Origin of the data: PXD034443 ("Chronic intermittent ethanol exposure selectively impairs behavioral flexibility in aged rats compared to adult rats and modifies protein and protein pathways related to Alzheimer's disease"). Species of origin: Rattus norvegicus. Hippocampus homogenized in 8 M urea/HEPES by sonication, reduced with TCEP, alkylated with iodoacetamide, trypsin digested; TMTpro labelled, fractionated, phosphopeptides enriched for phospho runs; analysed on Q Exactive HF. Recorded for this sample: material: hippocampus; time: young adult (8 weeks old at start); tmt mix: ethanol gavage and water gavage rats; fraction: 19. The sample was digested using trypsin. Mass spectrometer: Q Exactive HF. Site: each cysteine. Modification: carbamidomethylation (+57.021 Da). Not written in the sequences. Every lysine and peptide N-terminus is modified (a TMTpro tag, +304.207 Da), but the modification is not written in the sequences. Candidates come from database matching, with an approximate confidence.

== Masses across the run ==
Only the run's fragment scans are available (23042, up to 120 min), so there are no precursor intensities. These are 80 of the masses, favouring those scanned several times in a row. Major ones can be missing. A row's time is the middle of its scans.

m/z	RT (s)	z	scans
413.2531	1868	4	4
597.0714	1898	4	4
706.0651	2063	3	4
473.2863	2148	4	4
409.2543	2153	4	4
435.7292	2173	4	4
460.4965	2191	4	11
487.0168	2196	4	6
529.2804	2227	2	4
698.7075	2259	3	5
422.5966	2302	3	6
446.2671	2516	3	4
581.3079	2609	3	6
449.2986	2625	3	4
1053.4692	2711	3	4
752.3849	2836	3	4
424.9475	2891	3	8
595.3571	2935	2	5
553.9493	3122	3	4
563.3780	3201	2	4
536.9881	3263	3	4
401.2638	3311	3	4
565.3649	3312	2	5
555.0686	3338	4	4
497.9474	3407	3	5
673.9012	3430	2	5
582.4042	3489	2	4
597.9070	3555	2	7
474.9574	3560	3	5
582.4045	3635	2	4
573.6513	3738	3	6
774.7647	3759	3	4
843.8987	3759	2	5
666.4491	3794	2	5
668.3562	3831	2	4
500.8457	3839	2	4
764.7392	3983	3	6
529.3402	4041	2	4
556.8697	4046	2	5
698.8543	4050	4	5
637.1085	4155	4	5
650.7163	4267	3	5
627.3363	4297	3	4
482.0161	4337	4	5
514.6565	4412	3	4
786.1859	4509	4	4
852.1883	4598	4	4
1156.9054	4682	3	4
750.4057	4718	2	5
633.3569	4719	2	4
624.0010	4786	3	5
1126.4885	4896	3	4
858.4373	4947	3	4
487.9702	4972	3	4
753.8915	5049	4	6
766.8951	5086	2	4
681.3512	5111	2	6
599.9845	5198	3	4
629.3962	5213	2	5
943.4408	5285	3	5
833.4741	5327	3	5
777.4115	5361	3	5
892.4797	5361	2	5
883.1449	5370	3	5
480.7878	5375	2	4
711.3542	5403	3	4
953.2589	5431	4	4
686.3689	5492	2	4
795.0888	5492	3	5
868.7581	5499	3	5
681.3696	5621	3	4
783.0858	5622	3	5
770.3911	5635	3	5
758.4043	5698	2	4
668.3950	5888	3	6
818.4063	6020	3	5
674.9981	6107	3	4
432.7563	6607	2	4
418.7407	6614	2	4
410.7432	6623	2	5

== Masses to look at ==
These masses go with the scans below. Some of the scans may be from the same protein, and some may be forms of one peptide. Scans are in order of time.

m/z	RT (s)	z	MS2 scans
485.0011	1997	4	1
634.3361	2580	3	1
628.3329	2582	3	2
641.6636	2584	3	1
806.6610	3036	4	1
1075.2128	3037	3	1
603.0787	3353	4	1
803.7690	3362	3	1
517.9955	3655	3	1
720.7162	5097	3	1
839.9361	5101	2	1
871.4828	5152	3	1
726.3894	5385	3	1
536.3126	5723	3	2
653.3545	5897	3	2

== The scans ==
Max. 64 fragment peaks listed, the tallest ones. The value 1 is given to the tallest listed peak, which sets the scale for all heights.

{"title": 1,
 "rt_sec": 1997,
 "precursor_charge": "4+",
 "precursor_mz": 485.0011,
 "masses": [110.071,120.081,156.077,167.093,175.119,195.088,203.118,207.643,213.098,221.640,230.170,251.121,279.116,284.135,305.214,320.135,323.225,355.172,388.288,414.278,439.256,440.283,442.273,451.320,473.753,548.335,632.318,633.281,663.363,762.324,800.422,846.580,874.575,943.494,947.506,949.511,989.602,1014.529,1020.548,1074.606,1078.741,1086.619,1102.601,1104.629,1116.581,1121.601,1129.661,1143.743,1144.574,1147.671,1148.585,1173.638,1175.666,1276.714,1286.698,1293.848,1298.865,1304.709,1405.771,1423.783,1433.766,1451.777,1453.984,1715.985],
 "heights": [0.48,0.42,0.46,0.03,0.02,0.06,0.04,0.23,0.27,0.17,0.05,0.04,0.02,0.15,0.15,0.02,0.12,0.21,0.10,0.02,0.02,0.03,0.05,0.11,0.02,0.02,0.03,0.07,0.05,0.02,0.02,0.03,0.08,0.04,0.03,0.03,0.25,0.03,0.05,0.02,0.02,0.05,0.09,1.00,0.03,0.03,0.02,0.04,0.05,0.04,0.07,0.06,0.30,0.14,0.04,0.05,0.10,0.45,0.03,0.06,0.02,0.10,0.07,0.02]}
Peaks accounted for: 156.077 = y1 +H | 213.098 = y2 +G | 284.135 = y3 +A | 355.172 = y4 +A | 633.281 = y6 +FM | 762.324 = y7 +E | 442.273 = b1 +H | 221.640 = b1(2+) | 874.575 = b2 +K | 989.602 = b3 +D | 1104.629 = b4 +D | 1175.666 = b5 +A | 1304.709 = b6 +E | 1451.777 = b7 +F | 195.088 = y2-18 | 1086.619 = b4-18 | 1286.698 = b6-18 | 1433.766 = b7-18 | 414.278 = a1 | 846.580 = a2 | 1147.671 = a5 | 1276.714 = a6 | 1423.783 = a7 | 251.121 = internal FM-28 | 279.116 = internal FM | 548.335 = internal KD | 663.363 = internal KDD | 110.071 = H immonium | 120.081 = F immonium | 305.214 = intact tag
Sequences that fit:
1) HKDDAEFMAAGH 0.99

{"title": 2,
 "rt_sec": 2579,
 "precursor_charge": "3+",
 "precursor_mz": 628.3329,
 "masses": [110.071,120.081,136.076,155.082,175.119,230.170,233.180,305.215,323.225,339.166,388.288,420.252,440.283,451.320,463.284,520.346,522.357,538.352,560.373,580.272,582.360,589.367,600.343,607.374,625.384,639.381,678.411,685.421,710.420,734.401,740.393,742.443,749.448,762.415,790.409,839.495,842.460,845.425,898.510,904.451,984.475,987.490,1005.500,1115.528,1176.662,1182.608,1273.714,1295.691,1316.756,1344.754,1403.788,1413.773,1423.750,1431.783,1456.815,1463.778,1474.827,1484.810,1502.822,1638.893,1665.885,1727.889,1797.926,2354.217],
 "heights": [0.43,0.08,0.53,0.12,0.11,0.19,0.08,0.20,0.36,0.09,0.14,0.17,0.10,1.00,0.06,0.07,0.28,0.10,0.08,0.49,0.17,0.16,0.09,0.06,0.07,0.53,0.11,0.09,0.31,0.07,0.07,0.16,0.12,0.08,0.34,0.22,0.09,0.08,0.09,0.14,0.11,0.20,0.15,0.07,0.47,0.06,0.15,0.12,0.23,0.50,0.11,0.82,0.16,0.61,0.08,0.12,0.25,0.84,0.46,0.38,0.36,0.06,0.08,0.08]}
Peaks accounted for: 451.320 = y1 +K | 538.352 = y2 +S | 607.374 = y3 +S[Dehydrated] | 678.411 = y4 +A | 749.448 = y5 +A | 580.272 = b2 +DC | 790.409 = b4 +PL | 904.451 = b5 +N | 1005.500 = b6 +T | 520.346 = y2-18 | 589.367 = y3-18 | 987.490 = b6-18 | 762.415 = a4 | 305.215 = intact tag
Sequences that fit:
1) DCPLNTEAAS[Dehydrated]SK 0.70
2) DCPLNTEAASS[Dehydrated]K 0.10
The peaks do not settle the modification site.

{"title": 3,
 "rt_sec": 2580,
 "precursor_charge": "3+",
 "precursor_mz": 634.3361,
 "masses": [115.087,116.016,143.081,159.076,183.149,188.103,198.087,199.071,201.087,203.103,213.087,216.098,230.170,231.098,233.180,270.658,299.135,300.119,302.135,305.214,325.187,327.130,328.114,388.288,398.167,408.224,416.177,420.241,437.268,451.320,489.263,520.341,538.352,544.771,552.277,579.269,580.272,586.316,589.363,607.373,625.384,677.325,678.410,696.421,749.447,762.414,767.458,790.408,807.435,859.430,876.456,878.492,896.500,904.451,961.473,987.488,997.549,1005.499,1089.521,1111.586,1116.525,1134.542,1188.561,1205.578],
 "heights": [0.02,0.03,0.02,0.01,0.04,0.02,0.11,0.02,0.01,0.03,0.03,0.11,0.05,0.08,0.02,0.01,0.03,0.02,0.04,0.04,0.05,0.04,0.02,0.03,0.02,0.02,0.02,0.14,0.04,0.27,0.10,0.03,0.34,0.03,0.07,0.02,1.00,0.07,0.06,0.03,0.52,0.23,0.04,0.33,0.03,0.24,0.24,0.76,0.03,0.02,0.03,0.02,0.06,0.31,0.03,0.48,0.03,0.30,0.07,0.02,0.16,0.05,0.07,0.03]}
Peaks accounted for: 451.320 = y1 +K | 538.352 = y2 +S | 625.384 = y3 +S | 696.421 = y4 +A | 767.458 = y5 +A | 896.500 = y6 +E | 997.549 = y7 +T | 1111.586 = y8 +N | 420.241 = b1 +D | 580.272 = b2 +C | 677.325 = b3 +P | 790.408 = b4 +L | 904.451 = b5 +N | 1005.499 = b6 +T | 1134.542 = b7 +E | 1205.578 = b8 +A | 520.341 = y2-18 | 607.373 = y3-18 | 678.410 = y4-18 | 749.447 = y5-18 | 878.492 = y6-18 | 987.488 = b6-18 | 1116.525 = b7-18 | 1188.561 = b8-17 | 552.277 = a2 | 762.414 = a4 | 876.456 = a5 | 115.087 = internal AA-28 | 143.081 = internal AA | 159.076 = internal AS | 188.103 = internal NT-28 | 198.087 = internal NT-18 | 201.087 = internal EA | 203.103 = internal TE-28 | 213.087 = internal TE-18 | 216.098 = internal NT | 231.098 = internal TE | 302.135 = internal TEA | 325.187 = internal PLN | 416.177 = internal NTEA | 305.214 = intact tag
Sequences that fit:
1) DCPLNTEAASSK 0.99

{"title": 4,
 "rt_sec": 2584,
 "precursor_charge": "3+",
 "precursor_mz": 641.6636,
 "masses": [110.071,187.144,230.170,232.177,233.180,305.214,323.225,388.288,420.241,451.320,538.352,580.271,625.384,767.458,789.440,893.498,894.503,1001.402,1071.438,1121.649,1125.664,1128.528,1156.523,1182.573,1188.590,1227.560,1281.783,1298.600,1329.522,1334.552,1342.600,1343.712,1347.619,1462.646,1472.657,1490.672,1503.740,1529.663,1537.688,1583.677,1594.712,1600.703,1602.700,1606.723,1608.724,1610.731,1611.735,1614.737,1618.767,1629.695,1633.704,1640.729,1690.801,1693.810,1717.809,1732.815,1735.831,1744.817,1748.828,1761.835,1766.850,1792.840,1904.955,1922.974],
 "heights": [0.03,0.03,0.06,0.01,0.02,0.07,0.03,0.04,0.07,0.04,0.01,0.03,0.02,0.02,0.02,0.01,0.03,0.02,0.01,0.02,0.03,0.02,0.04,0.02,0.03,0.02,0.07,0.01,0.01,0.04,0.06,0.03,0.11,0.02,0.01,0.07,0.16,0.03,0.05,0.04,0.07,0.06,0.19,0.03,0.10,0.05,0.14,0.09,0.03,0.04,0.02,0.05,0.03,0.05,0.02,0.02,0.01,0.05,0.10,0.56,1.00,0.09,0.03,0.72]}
Peaks accounted for: 451.320 = y1 +K | 538.352 = y2 +S | 625.384 = y3 +S | 767.458 = y5 +AA | 1343.712 = y10 | 1503.740 = y11 +C | 420.241 = b1 +D | 580.271 = b2 +C | 1156.523 = b7 | 1227.560 = b8 +A | 1298.600 = b9 +A | 1472.657 = b11 +SS | 1128.528 = a7 | 1922.974 = parent | 305.214 = intact tag
Sequences that fit:
1) DCPLNTEAASSK plus a sodium ion in place of a proton (+21.982 Da), site not determined 0.40

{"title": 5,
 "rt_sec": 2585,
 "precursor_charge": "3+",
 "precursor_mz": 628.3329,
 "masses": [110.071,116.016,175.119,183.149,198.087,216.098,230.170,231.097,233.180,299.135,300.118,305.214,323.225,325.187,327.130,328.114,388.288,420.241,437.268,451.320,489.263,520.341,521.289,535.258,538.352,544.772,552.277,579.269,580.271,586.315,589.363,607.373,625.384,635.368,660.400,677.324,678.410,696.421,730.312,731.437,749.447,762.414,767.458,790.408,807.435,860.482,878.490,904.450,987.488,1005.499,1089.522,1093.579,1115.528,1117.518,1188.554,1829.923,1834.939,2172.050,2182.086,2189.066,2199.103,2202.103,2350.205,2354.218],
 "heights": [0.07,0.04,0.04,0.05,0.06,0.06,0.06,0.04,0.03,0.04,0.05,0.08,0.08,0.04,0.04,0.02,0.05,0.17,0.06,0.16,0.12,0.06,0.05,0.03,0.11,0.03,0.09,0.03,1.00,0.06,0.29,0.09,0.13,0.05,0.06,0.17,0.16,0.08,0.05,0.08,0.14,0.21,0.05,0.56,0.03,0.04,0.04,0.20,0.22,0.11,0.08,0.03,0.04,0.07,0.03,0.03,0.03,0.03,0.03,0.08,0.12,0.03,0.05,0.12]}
Peaks accounted for: none
Sequences that fit: unassigned

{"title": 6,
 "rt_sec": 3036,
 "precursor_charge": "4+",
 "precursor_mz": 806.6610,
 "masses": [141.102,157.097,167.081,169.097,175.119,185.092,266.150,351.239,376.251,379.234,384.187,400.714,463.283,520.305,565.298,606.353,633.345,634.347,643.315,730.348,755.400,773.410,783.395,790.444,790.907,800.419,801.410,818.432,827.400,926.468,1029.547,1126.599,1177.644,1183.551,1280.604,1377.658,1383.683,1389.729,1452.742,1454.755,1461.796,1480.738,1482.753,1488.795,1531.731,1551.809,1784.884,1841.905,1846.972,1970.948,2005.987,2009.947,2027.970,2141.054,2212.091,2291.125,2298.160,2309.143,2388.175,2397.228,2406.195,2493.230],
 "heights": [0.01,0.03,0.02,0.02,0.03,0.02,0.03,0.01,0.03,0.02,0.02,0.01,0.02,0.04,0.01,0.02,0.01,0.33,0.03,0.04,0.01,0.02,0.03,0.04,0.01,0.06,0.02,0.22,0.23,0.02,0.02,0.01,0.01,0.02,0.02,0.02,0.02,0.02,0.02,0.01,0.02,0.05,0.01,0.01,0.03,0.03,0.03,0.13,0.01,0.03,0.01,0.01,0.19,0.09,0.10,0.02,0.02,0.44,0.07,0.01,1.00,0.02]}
Peaks accounted for: 175.119 = y1 +R | 643.315 = y7 | 730.348 = y8 +S | 827.400 = y9 +P | 926.468 = y10 +V | 1183.551 = y12 +PC | 1280.604 = y13 +P | 1377.658 = y14 +P | 1531.731 = y16 +PG | 1784.884 = y18 +PR | 1841.905 = y19 +G | 1970.948 = y20 +E | 2027.970 = y21 +G | 2141.054 = y22 +L | 2212.091 = y23 +A | 2309.143 = y24 +P | 2406.195 = y25 +P | 2493.230 = y26 +S | 376.251 = b1 +A | 463.283 = b2 +S | 520.305 = b3 +G | 634.347 = b4 +N | 818.432 = b6 +PS | 1846.972 = b17 | 2298.160 = b21 | 2397.228 = b22 +V | 384.187 = y3-17 | 2009.947 = y21-18 | 2291.125 = y24-18 | 2388.175 = y25-18 | 800.419 = b6-18 | 801.410 = b6-17 | 606.353 = a4 | 141.102 = internal PA-28 | 157.097 = internal PS-28 | 167.081 = internal PS-18 | 169.097 = internal PA | 185.092 = internal PS | 266.150 = internal PPA | 379.234 = internal PPAL | 565.298 = internal PPALGE
Sequences that fit:
1) ASGNPSPPALGEGPRPGPPPCVPSGGGAPER 0.99

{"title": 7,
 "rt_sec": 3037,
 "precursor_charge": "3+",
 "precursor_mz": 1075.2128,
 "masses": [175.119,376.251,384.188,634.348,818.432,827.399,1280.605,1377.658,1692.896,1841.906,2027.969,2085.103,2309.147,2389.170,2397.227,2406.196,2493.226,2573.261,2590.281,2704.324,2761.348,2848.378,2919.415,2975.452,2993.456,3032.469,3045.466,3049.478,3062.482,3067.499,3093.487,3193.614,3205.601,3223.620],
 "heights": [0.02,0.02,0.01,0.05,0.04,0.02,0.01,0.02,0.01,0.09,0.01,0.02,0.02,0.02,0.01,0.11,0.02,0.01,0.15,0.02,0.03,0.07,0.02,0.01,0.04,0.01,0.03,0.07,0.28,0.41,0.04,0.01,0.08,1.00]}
Same neutral mass as scan 6, in a different charge state and at about the same time. Shared peaks include scan 6's y9, y13, y14, y19, y21, y24, y25 and y26.
Peaks accounted for: 175.119 = y1 +R | 827.399 = y9 | 1280.605 = y13 | 1377.658 = y14 +P | 1841.906 = y19 | 2027.969 = y21 +GE | 2309.147 = y24 +PAL | 2406.196 = y25 +P | 2493.226 = y26 +S | 2590.281 = y27 +P | 2704.324 = y28 +N | 2761.348 = y29 +G | 2848.378 = y30 +S | 376.251 = b1 +A | 634.348 = b4 +SGN | 818.432 = b6 +PS | 1692.896 = b15 | 2397.227 = b22 | 384.188 = y3-17 | 2389.170 = y25-17 | 2573.261 = y27-17 | 3032.469 = b30-17 | 3223.620 = parent
Sequences that fit:
1) ASGNPSPPALGEGPRPGPPPCVPSGGGAPER 0.90

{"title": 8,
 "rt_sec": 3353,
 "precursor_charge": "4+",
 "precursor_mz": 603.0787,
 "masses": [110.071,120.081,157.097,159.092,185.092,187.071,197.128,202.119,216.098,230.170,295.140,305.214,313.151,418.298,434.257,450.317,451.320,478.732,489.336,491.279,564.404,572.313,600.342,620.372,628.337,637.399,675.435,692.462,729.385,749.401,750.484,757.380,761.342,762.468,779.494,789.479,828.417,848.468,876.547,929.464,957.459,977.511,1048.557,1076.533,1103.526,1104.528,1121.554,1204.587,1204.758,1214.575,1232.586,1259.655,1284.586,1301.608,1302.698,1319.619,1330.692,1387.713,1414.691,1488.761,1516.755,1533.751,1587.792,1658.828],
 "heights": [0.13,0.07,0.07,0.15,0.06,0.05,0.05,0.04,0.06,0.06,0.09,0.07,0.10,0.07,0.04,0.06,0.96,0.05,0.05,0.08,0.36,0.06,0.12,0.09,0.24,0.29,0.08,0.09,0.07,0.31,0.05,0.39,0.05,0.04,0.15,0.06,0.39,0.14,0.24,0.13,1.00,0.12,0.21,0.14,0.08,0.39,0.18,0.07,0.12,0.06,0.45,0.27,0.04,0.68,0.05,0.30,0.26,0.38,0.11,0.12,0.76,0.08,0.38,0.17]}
Peaks accounted for: 451.320 = y1 +K | 564.404 = y2 +I | 692.462 = y3 +Q | 779.494 = y4 +S | 876.547 = y5 +P | 434.257 = b1 +E | 491.279 = b2 +G | 628.337 = b3 +H | 757.380 = b4 +E | 828.417 = b5 +A | 957.459 = b6 +E | 1104.528 = b7 +F | 1232.586 = b8 +Q | 1319.619 = b9 +S | 1533.751 = b11 +LT | 675.435 = y3-17 | 762.468 = y4-17 | 1214.575 = b8-18 | 1301.608 = b9-18 | 1414.691 = b10-18 | 600.342 = a3 | 729.385 = a4 | 929.464 = a6 | 1076.533 = a7 | 1204.587 = a8 | 157.097 = internal PS-28 | 185.092 = internal PS | 216.098 = internal QS | 295.140 = internal PSQ-18 | 313.151 = internal PSQ | 110.071 = H immonium | 120.081 = F immonium | 305.214 = intact tag
Sequences that fit:
1) EGHEAEFQSLTPSQIK 0.99

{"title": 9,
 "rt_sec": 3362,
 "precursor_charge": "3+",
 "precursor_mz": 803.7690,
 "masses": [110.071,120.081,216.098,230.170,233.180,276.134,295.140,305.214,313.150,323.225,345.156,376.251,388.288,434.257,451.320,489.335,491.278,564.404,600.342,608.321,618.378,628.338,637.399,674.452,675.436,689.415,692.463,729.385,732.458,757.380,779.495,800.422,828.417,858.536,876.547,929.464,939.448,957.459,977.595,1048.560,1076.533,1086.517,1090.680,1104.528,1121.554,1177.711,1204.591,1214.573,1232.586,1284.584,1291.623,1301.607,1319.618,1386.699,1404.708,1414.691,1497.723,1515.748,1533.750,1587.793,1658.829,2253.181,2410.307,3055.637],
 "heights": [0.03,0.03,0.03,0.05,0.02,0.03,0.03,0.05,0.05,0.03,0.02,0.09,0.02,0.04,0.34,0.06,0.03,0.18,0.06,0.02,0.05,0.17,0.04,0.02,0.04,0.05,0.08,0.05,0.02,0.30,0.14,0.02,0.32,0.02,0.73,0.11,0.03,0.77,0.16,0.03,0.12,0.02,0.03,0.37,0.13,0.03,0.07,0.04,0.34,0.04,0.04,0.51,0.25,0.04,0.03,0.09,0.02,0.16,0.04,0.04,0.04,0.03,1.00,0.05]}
Same neutral mass as scan 8, in a different charge state and at about the same time. The peaks in common include that scan's b8, b9, b11, y1, y2, y3, y4 and y5.
Peaks accounted for: 451.320 = y1 +K | 564.404 = y2 +I | 692.463 = y3 +Q | 779.495 = y4 +S | 876.547 = y5 +P | 977.595 = y6 +T | 1090.680 = y7 +L | 1177.711 = y8 +S | 434.257 = b1 +E | 491.278 = b2 +G | 628.338 = b3 +H | 757.380 = b4 +E | 828.417 = b5 +A | 957.459 = b6 +E | 1104.528 = b7 +F | 1232.586 = b8 +Q | 1319.618 = b9 +S | 1533.750 = b11 +LT | 674.452 = y3-18 | 675.436 = y3-17 | 858.536 = y5-18 | 939.448 = b6-18 | 1086.517 = b7-18 | 1214.573 = b8-18 | 1301.607 = b9-18 | 1414.691 = b10-18 | 1515.748 = b11-18 | 600.342 = a3 | 729.385 = a4 | 800.422 = a5 | 929.464 = a6 | 1076.533 = a7 | 1204.591 = a8 | 1291.623 = a9 | 216.098 = internal QS | 276.134 = internal FQ | 295.140 = internal PSQ-18 | 313.150 = internal PSQ | 110.071 = H immonium | 120.081 = F immonium | 305.214 = intact tag
Sequences that fit:
1) EGHEAEFQSLTPSQIK 0.99

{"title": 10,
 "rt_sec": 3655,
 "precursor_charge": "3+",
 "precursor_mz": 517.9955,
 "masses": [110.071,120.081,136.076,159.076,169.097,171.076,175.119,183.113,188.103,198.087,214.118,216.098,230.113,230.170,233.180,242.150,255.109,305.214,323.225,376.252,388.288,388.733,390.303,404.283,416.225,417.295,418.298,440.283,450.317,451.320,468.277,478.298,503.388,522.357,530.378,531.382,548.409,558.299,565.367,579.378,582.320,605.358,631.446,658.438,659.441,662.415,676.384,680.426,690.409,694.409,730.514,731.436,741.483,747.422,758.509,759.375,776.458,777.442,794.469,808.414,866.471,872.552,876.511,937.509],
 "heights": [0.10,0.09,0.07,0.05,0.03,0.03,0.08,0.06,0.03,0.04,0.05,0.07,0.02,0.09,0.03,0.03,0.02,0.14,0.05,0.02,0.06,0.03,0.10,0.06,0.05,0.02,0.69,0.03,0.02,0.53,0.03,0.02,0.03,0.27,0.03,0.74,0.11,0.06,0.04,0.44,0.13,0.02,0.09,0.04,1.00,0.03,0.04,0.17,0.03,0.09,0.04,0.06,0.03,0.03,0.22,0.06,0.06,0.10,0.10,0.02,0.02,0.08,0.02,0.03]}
Peaks accounted for: 451.320 = y1 +K | 522.357 = y2 +A | 579.378 = y3 +G | 680.426 = y4 +T | 794.469 = y5 +N | 418.298 = b1 +L | 531.382 = b2 +L | 659.441 = b3 +Q | 758.509 = b4 +V | 872.552 = b5 +N | 662.415 = y4-18 | 776.458 = y5-18 | 777.442 = y5-17 | 388.733 = y5-18(2+) | 876.511 = y6-17 | 741.483 = b4-17 | 390.303 = a1 | 503.388 = a2 | 631.446 = a3 | 730.514 = a4 | 159.076 = internal TG | 188.103 = internal NT-28 | 198.087 = internal NT-18 | 214.118 = internal VN | 216.098 = internal NT | 230.113 = internal TGA | 242.150 = internal LQ | 305.214 = intact tag
Sequences that fit:
1) LLQVNTGAK 0.99

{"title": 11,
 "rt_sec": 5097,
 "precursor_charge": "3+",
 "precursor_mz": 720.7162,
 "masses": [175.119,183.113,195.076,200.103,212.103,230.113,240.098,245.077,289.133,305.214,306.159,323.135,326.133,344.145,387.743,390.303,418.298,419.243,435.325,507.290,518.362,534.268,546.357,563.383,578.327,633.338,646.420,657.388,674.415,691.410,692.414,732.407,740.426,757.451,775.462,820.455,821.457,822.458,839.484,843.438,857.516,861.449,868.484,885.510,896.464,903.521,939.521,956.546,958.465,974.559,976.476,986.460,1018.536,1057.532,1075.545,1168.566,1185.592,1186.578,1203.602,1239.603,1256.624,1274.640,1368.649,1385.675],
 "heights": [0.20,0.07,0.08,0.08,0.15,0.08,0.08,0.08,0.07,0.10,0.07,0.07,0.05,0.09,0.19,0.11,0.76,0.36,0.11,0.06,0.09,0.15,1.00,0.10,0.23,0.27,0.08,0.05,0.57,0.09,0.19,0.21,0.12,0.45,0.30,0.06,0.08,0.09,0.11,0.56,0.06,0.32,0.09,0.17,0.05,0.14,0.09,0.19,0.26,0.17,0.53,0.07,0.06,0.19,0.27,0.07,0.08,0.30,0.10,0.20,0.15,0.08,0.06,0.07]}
Peaks accounted for: 175.119 = y1 +R | 306.159 = y2 +M | 419.243 = y3 +I | 534.268 = y4 +D | 633.338 = y5 +V | 732.407 = y6 +V | 861.449 = y7 +E | 976.476 = y8 +D | 1075.545 = y9 +V | 1186.578 = y10 +Q[Ammonia-loss] | 1385.675 = y12 +QA | 418.298 = b1 +L | 546.357 = b2 +Q | 674.415 = b3 +Q | 775.462 = b4 +T | 903.521 = b5 +Q | 974.559 = b6 +A | 289.133 = y2-17 | 843.438 = y7-18 | 958.465 = y8-18 | 1057.532 = y9-18 | 1168.566 = y10-18 | 1239.603 = y11-18 | 1368.649 = y12-17 | 657.388 = b3-17 | 757.451 = b4-18 | 885.510 = b5-18 | 956.546 = b6-18 | 390.303 = a1 | 518.362 = a2 | 646.420 = a3 | 200.103 = internal QA | 212.103 = internal QT-18 | 230.113 = internal QT | 245.077 = internal DE | 326.133 = internal Q[Ammonia-loss]VD | 344.145 = internal VDE | 305.214 = intact tag
Sequences that fit:
1) LQQTQAQ[Ammonia-loss]VDEVVDIMR 0.70

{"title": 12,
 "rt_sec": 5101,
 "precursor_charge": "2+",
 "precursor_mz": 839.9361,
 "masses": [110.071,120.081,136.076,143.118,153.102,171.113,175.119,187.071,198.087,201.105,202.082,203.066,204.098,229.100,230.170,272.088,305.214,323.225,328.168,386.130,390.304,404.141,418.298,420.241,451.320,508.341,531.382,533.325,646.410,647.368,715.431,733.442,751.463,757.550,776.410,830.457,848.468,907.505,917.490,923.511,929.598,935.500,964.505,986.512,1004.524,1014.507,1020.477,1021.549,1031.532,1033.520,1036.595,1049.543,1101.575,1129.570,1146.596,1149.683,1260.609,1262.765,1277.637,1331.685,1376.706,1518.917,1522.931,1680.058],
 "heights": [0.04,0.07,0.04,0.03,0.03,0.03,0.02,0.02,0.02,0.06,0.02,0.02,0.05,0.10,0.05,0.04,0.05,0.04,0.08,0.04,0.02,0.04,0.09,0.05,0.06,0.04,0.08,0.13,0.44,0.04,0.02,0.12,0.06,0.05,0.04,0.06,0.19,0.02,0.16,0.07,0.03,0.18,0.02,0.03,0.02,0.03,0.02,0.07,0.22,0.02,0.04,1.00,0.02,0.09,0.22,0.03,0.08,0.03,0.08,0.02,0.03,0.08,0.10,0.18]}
Peaks accounted for: 204.098 = y2 +AN | 420.241 = b1 +D | 533.325 = b2 +L | 646.410 = b3 +I | 733.442 = b4 +S | 848.468 = b5 +D | 935.500 = b6 +S | 1049.543 = b7 +N | 1146.596 = b8 +P | 1277.637 = b9 +M | 1376.706 = b10 +V | 187.071 = y2-17 | 715.431 = b4-18 | 830.457 = b5-18 | 917.490 = b6-18 | 1031.532 = b7-18 | 1129.570 = b8-17 | 1260.609 = b9-17 | 907.505 = a6 | 1021.549 = a7 | 143.118 = internal VA-28 | 171.113 = internal VA | 201.105 = internal PM-28 | 202.082 = internal SN | 203.066 = internal SD | 229.100 = internal PM | 328.168 = internal PMV | 404.141 = internal SDSN | 305.214 = intact tag
Sequences that fit:
1) DLISDSNPMVVAN 0.99

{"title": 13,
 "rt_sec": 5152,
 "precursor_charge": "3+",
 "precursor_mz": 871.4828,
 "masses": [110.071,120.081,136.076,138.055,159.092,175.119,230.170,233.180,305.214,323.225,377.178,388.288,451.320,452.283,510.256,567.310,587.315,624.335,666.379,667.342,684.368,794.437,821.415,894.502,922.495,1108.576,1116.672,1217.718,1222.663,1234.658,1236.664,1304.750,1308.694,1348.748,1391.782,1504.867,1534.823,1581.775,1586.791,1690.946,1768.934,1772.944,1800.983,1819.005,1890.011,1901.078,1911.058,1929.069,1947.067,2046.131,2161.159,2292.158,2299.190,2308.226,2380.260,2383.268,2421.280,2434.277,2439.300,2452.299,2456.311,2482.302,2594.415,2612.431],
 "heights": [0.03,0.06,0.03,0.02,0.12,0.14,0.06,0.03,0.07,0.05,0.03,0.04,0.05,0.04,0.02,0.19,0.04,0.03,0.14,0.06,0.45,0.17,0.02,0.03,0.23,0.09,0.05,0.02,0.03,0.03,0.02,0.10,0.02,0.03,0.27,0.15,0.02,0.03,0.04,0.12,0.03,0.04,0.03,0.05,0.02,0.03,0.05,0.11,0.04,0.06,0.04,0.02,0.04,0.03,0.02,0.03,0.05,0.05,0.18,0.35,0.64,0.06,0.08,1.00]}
Peaks accounted for: 175.119 = y1 +R | 377.178 = y3 +SD | 587.315 = y5 +PL | 684.368 = y6 +P | 1116.672 = y7 +K | 1217.718 = y8 +T | 1304.750 = y9 +S | 1391.782 = y10 +S | 1504.867 = y11 +L | 1690.946 = y12 +W | 1819.005 = y13 +Q | 1947.067 = y14 +Q | 2046.131 = y15 +V | 2161.159 = y16 +D | 452.283 = b1 +F | 567.310 = b2 +D | 666.379 = b3 +V | 794.437 = b4 +Q | 922.495 = b5 +Q | 1108.576 = b6 +W | 1308.694 = b8 +LS | 1929.069 = b11 +STK | 667.342 = y6-17 | 1800.983 = y13-18 | 1911.058 = b11-18 | 2421.280 = b16-17 | 894.502 = a5 | 1901.078 = a11 | 2612.431 = parent | 510.256 = internal PPLSD | 120.081 = F immonium | 159.092 = W immonium | 305.214 = intact tag
Sequences that fit:
1) FDVQQWLSSTKPPLSDR 0.99

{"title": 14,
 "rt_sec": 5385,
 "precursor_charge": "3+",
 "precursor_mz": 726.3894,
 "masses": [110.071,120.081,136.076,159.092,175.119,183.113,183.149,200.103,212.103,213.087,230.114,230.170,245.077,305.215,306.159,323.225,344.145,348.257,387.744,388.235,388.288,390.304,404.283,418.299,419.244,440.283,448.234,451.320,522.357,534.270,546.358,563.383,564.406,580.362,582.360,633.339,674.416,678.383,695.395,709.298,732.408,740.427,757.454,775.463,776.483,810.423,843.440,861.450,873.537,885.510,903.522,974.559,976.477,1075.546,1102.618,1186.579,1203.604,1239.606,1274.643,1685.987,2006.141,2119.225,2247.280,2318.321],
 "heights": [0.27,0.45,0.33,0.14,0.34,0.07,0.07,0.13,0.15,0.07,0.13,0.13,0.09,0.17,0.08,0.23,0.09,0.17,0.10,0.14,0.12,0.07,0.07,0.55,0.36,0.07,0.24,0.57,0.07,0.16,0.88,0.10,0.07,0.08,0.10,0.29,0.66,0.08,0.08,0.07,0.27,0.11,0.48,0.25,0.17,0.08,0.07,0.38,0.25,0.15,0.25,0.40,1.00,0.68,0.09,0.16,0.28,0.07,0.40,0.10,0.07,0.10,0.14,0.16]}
Peaks accounted for: 175.119 = y1 +R | 306.159 = y2 +M | 419.244 = y3 +I | 534.270 = y4 +D | 633.339 = y5 +V | 732.408 = y6 +V | 861.450 = y7 +E | 976.477 = y8 +D | 1075.546 = y9 +V | 1203.604 = y10 +Q | 1274.643 = y11 +A | 418.299 = b1 +L | 546.358 = b2 +Q | 674.416 = b3 +Q | 775.463 = b4 +T | 903.522 = b5 +Q | 974.559 = b6 +A | 1102.618 = b7 +Q | 843.440 = y7-18 | 1186.579 = y10-17 | 757.454 = b4-18 | 885.510 = b5-18 | 390.304 = a1 | 200.103 = internal QA | 212.103 = internal QT-18 | 230.114 = internal QT | 245.077 = internal DE | 344.145 = internal VDE | 305.215 = intact tag
Sequences that fit:
1) LQQTQAQVDEVVDIMR 0.99

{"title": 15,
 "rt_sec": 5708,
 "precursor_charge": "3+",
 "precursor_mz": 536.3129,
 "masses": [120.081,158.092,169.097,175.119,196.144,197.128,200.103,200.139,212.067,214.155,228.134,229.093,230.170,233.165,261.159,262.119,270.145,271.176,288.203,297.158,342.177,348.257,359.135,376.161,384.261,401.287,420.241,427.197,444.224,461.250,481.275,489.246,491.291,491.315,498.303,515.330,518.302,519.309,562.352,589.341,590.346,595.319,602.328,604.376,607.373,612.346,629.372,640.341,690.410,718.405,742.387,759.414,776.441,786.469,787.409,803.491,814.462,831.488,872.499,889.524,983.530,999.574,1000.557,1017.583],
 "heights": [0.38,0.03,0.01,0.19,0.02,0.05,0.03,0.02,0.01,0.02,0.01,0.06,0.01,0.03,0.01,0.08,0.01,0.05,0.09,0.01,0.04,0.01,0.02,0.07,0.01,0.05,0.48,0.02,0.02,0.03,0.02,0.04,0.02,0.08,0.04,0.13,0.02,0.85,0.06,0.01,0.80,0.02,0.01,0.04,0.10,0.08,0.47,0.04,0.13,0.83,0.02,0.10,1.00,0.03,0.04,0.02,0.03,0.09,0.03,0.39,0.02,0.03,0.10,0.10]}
Peaks accounted for: 175.119 = y1 +R | 288.203 = y2 +L | 401.287 = y3 +I | 515.330 = y4 +N | 629.372 = y5 +N | 776.441 = y6 +F | 889.524 = y7 +I | 1017.583 = y8 +Q | 420.241 = b1 +D | 519.309 = b2 +V | 590.346 = b3 +A | 718.405 = b4 +Q | 831.488 = b5 +I | 158.092 = y1-17 | 271.176 = y2-17 | 384.261 = y3-17 | 498.303 = y4-17 | 612.346 = y5-17 | 759.414 = y6-17 | 872.499 = y7-17 | 1000.557 = y8-17 | 814.462 = b5-17 | 491.315 = a2 | 562.352 = a3 | 690.410 = a4 | 803.491 = a5 | 200.103 = internal AQ | 200.139 = internal NI-28 | 228.134 = internal NI | 229.093 = internal NN | 233.165 = internal IF-28 | 261.159 = internal IF | 262.119 = internal FN | 342.177 = internal NNI | 376.161 = internal FNN | 489.246 = internal IFNN | 120.081 = F immonium
Sequences that fit:
1) DVAQIFNNILR 0.99

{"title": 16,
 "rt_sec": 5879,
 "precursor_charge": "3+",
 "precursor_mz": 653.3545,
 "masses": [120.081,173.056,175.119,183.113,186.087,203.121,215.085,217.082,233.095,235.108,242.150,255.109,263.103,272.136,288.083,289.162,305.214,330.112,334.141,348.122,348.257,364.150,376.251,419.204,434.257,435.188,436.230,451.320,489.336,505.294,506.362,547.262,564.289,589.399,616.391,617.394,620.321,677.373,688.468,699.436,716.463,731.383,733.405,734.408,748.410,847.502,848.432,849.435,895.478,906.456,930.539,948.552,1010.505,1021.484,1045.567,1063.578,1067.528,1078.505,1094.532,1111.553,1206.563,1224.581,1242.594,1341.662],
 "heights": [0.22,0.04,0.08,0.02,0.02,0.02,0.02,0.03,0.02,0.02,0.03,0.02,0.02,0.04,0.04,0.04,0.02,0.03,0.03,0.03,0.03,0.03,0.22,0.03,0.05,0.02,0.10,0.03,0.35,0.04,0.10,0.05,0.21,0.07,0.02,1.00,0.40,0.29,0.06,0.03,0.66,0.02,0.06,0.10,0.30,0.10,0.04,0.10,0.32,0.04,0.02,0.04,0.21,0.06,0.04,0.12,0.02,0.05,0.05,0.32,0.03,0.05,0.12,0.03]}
Peaks accounted for: 175.119 = y1 +R | 289.162 = y2 +N | 436.230 = y3 +F | 564.289 = y4 +Q | 677.373 = y5 +I | 748.410 = y6 +A | 895.478 = y7 +F | 1010.505 = y8 +D | 1111.553 = y9 +T | 1242.594 = y10 +M | 1341.662 = y11 +V | 376.251 = b1 +A | 489.336 = b2 +L | 617.394 = b3 +Q | 716.463 = b4 +V | 847.502 = b5 +M | 948.552 = b6 +T | 1063.578 = b7 +D | 272.136 = y2-17 | 419.204 = y3-17 | 547.262 = y4-17 | 731.383 = y6-17 | 1094.532 = y9-17 | 1224.581 = y10-18 | 699.436 = b4-17 | 930.539 = b6-18 | 1045.567 = b7-18 | 348.257 = a1 | 589.399 = a3 | 688.468 = a4 | 215.085 = internal MT-18 | 217.082 = internal TD | 233.095 = internal MT | 235.108 = internal DF-28 | 242.150 = internal LQ | 263.103 = internal DF | 330.112 = internal MTD-18 | 334.141 = internal DFA | 348.122 = internal MTD | 364.150 = internal TDF | 435.188 = internal TDFA | 120.081 = F immonium | 305.214 = intact tag
Sequences that fit:
1) ALQVMTDFAIQFNR 0.99

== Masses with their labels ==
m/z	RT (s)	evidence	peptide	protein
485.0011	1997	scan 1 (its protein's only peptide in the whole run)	HKDDAEFMAAGH	Elfn1 (rests on one peptide)
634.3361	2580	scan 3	DCPLNTEAASSK	Ap1b1
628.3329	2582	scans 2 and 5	DCPLNTEAAS[Dehydrated]SK (uncertain)	Ap1b1, if the peptide is right
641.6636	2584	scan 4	DCPLNTEAASSK with a sodium ion in place of a proton (+21.982 Da) (unlocalised) (only a guess)	Ap1b1, if the peptide is right
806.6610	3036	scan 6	ASGNPSPPALGEGPRPGPPPCVPSGGGAPER	Ttc9
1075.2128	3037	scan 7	ASGNPSPPALGEGPRPGPPPCVPSGGGAPER	Ttc9
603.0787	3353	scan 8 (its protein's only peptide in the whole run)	EGHEAEFQSLTPSQIK	C19h1orf198 (rests on one peptide)
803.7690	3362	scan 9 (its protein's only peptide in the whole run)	EGHEAEFQSLTPSQIK	C19h1orf198 (rests on one peptide)
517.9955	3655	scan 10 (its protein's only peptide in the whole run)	LLQVNTGAK	Eml5 (rests on one peptide)
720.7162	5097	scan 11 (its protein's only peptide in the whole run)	LQQTQAQ[Ammonia-loss]VDEVVDIMR (uncertain)	Vamp2, if the peptide is right (rests on one peptide)
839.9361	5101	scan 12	DLISDSNPMVVAN	Ap1b1
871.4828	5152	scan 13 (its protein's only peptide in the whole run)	FDVQQWLSSTKPPLSDR	Epg5 (rests on one peptide)
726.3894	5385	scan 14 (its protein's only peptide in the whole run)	LQQTQAQVDEVVDIMR	Vamp2 (rests on one peptide)
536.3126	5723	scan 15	DVAQIFNNILR	Cab39
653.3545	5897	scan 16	ALQVMTDFAIQFNR	Ap1b1

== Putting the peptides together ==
- Scans 3, 12 and 16: 3 peptides of AP-1 complex subunit beta-1 (Ap1b1, P52303). These scans cover residues 167-179, 758-771 and 868-879 of its 949 residues. Scans 2 and 4 may belong here too.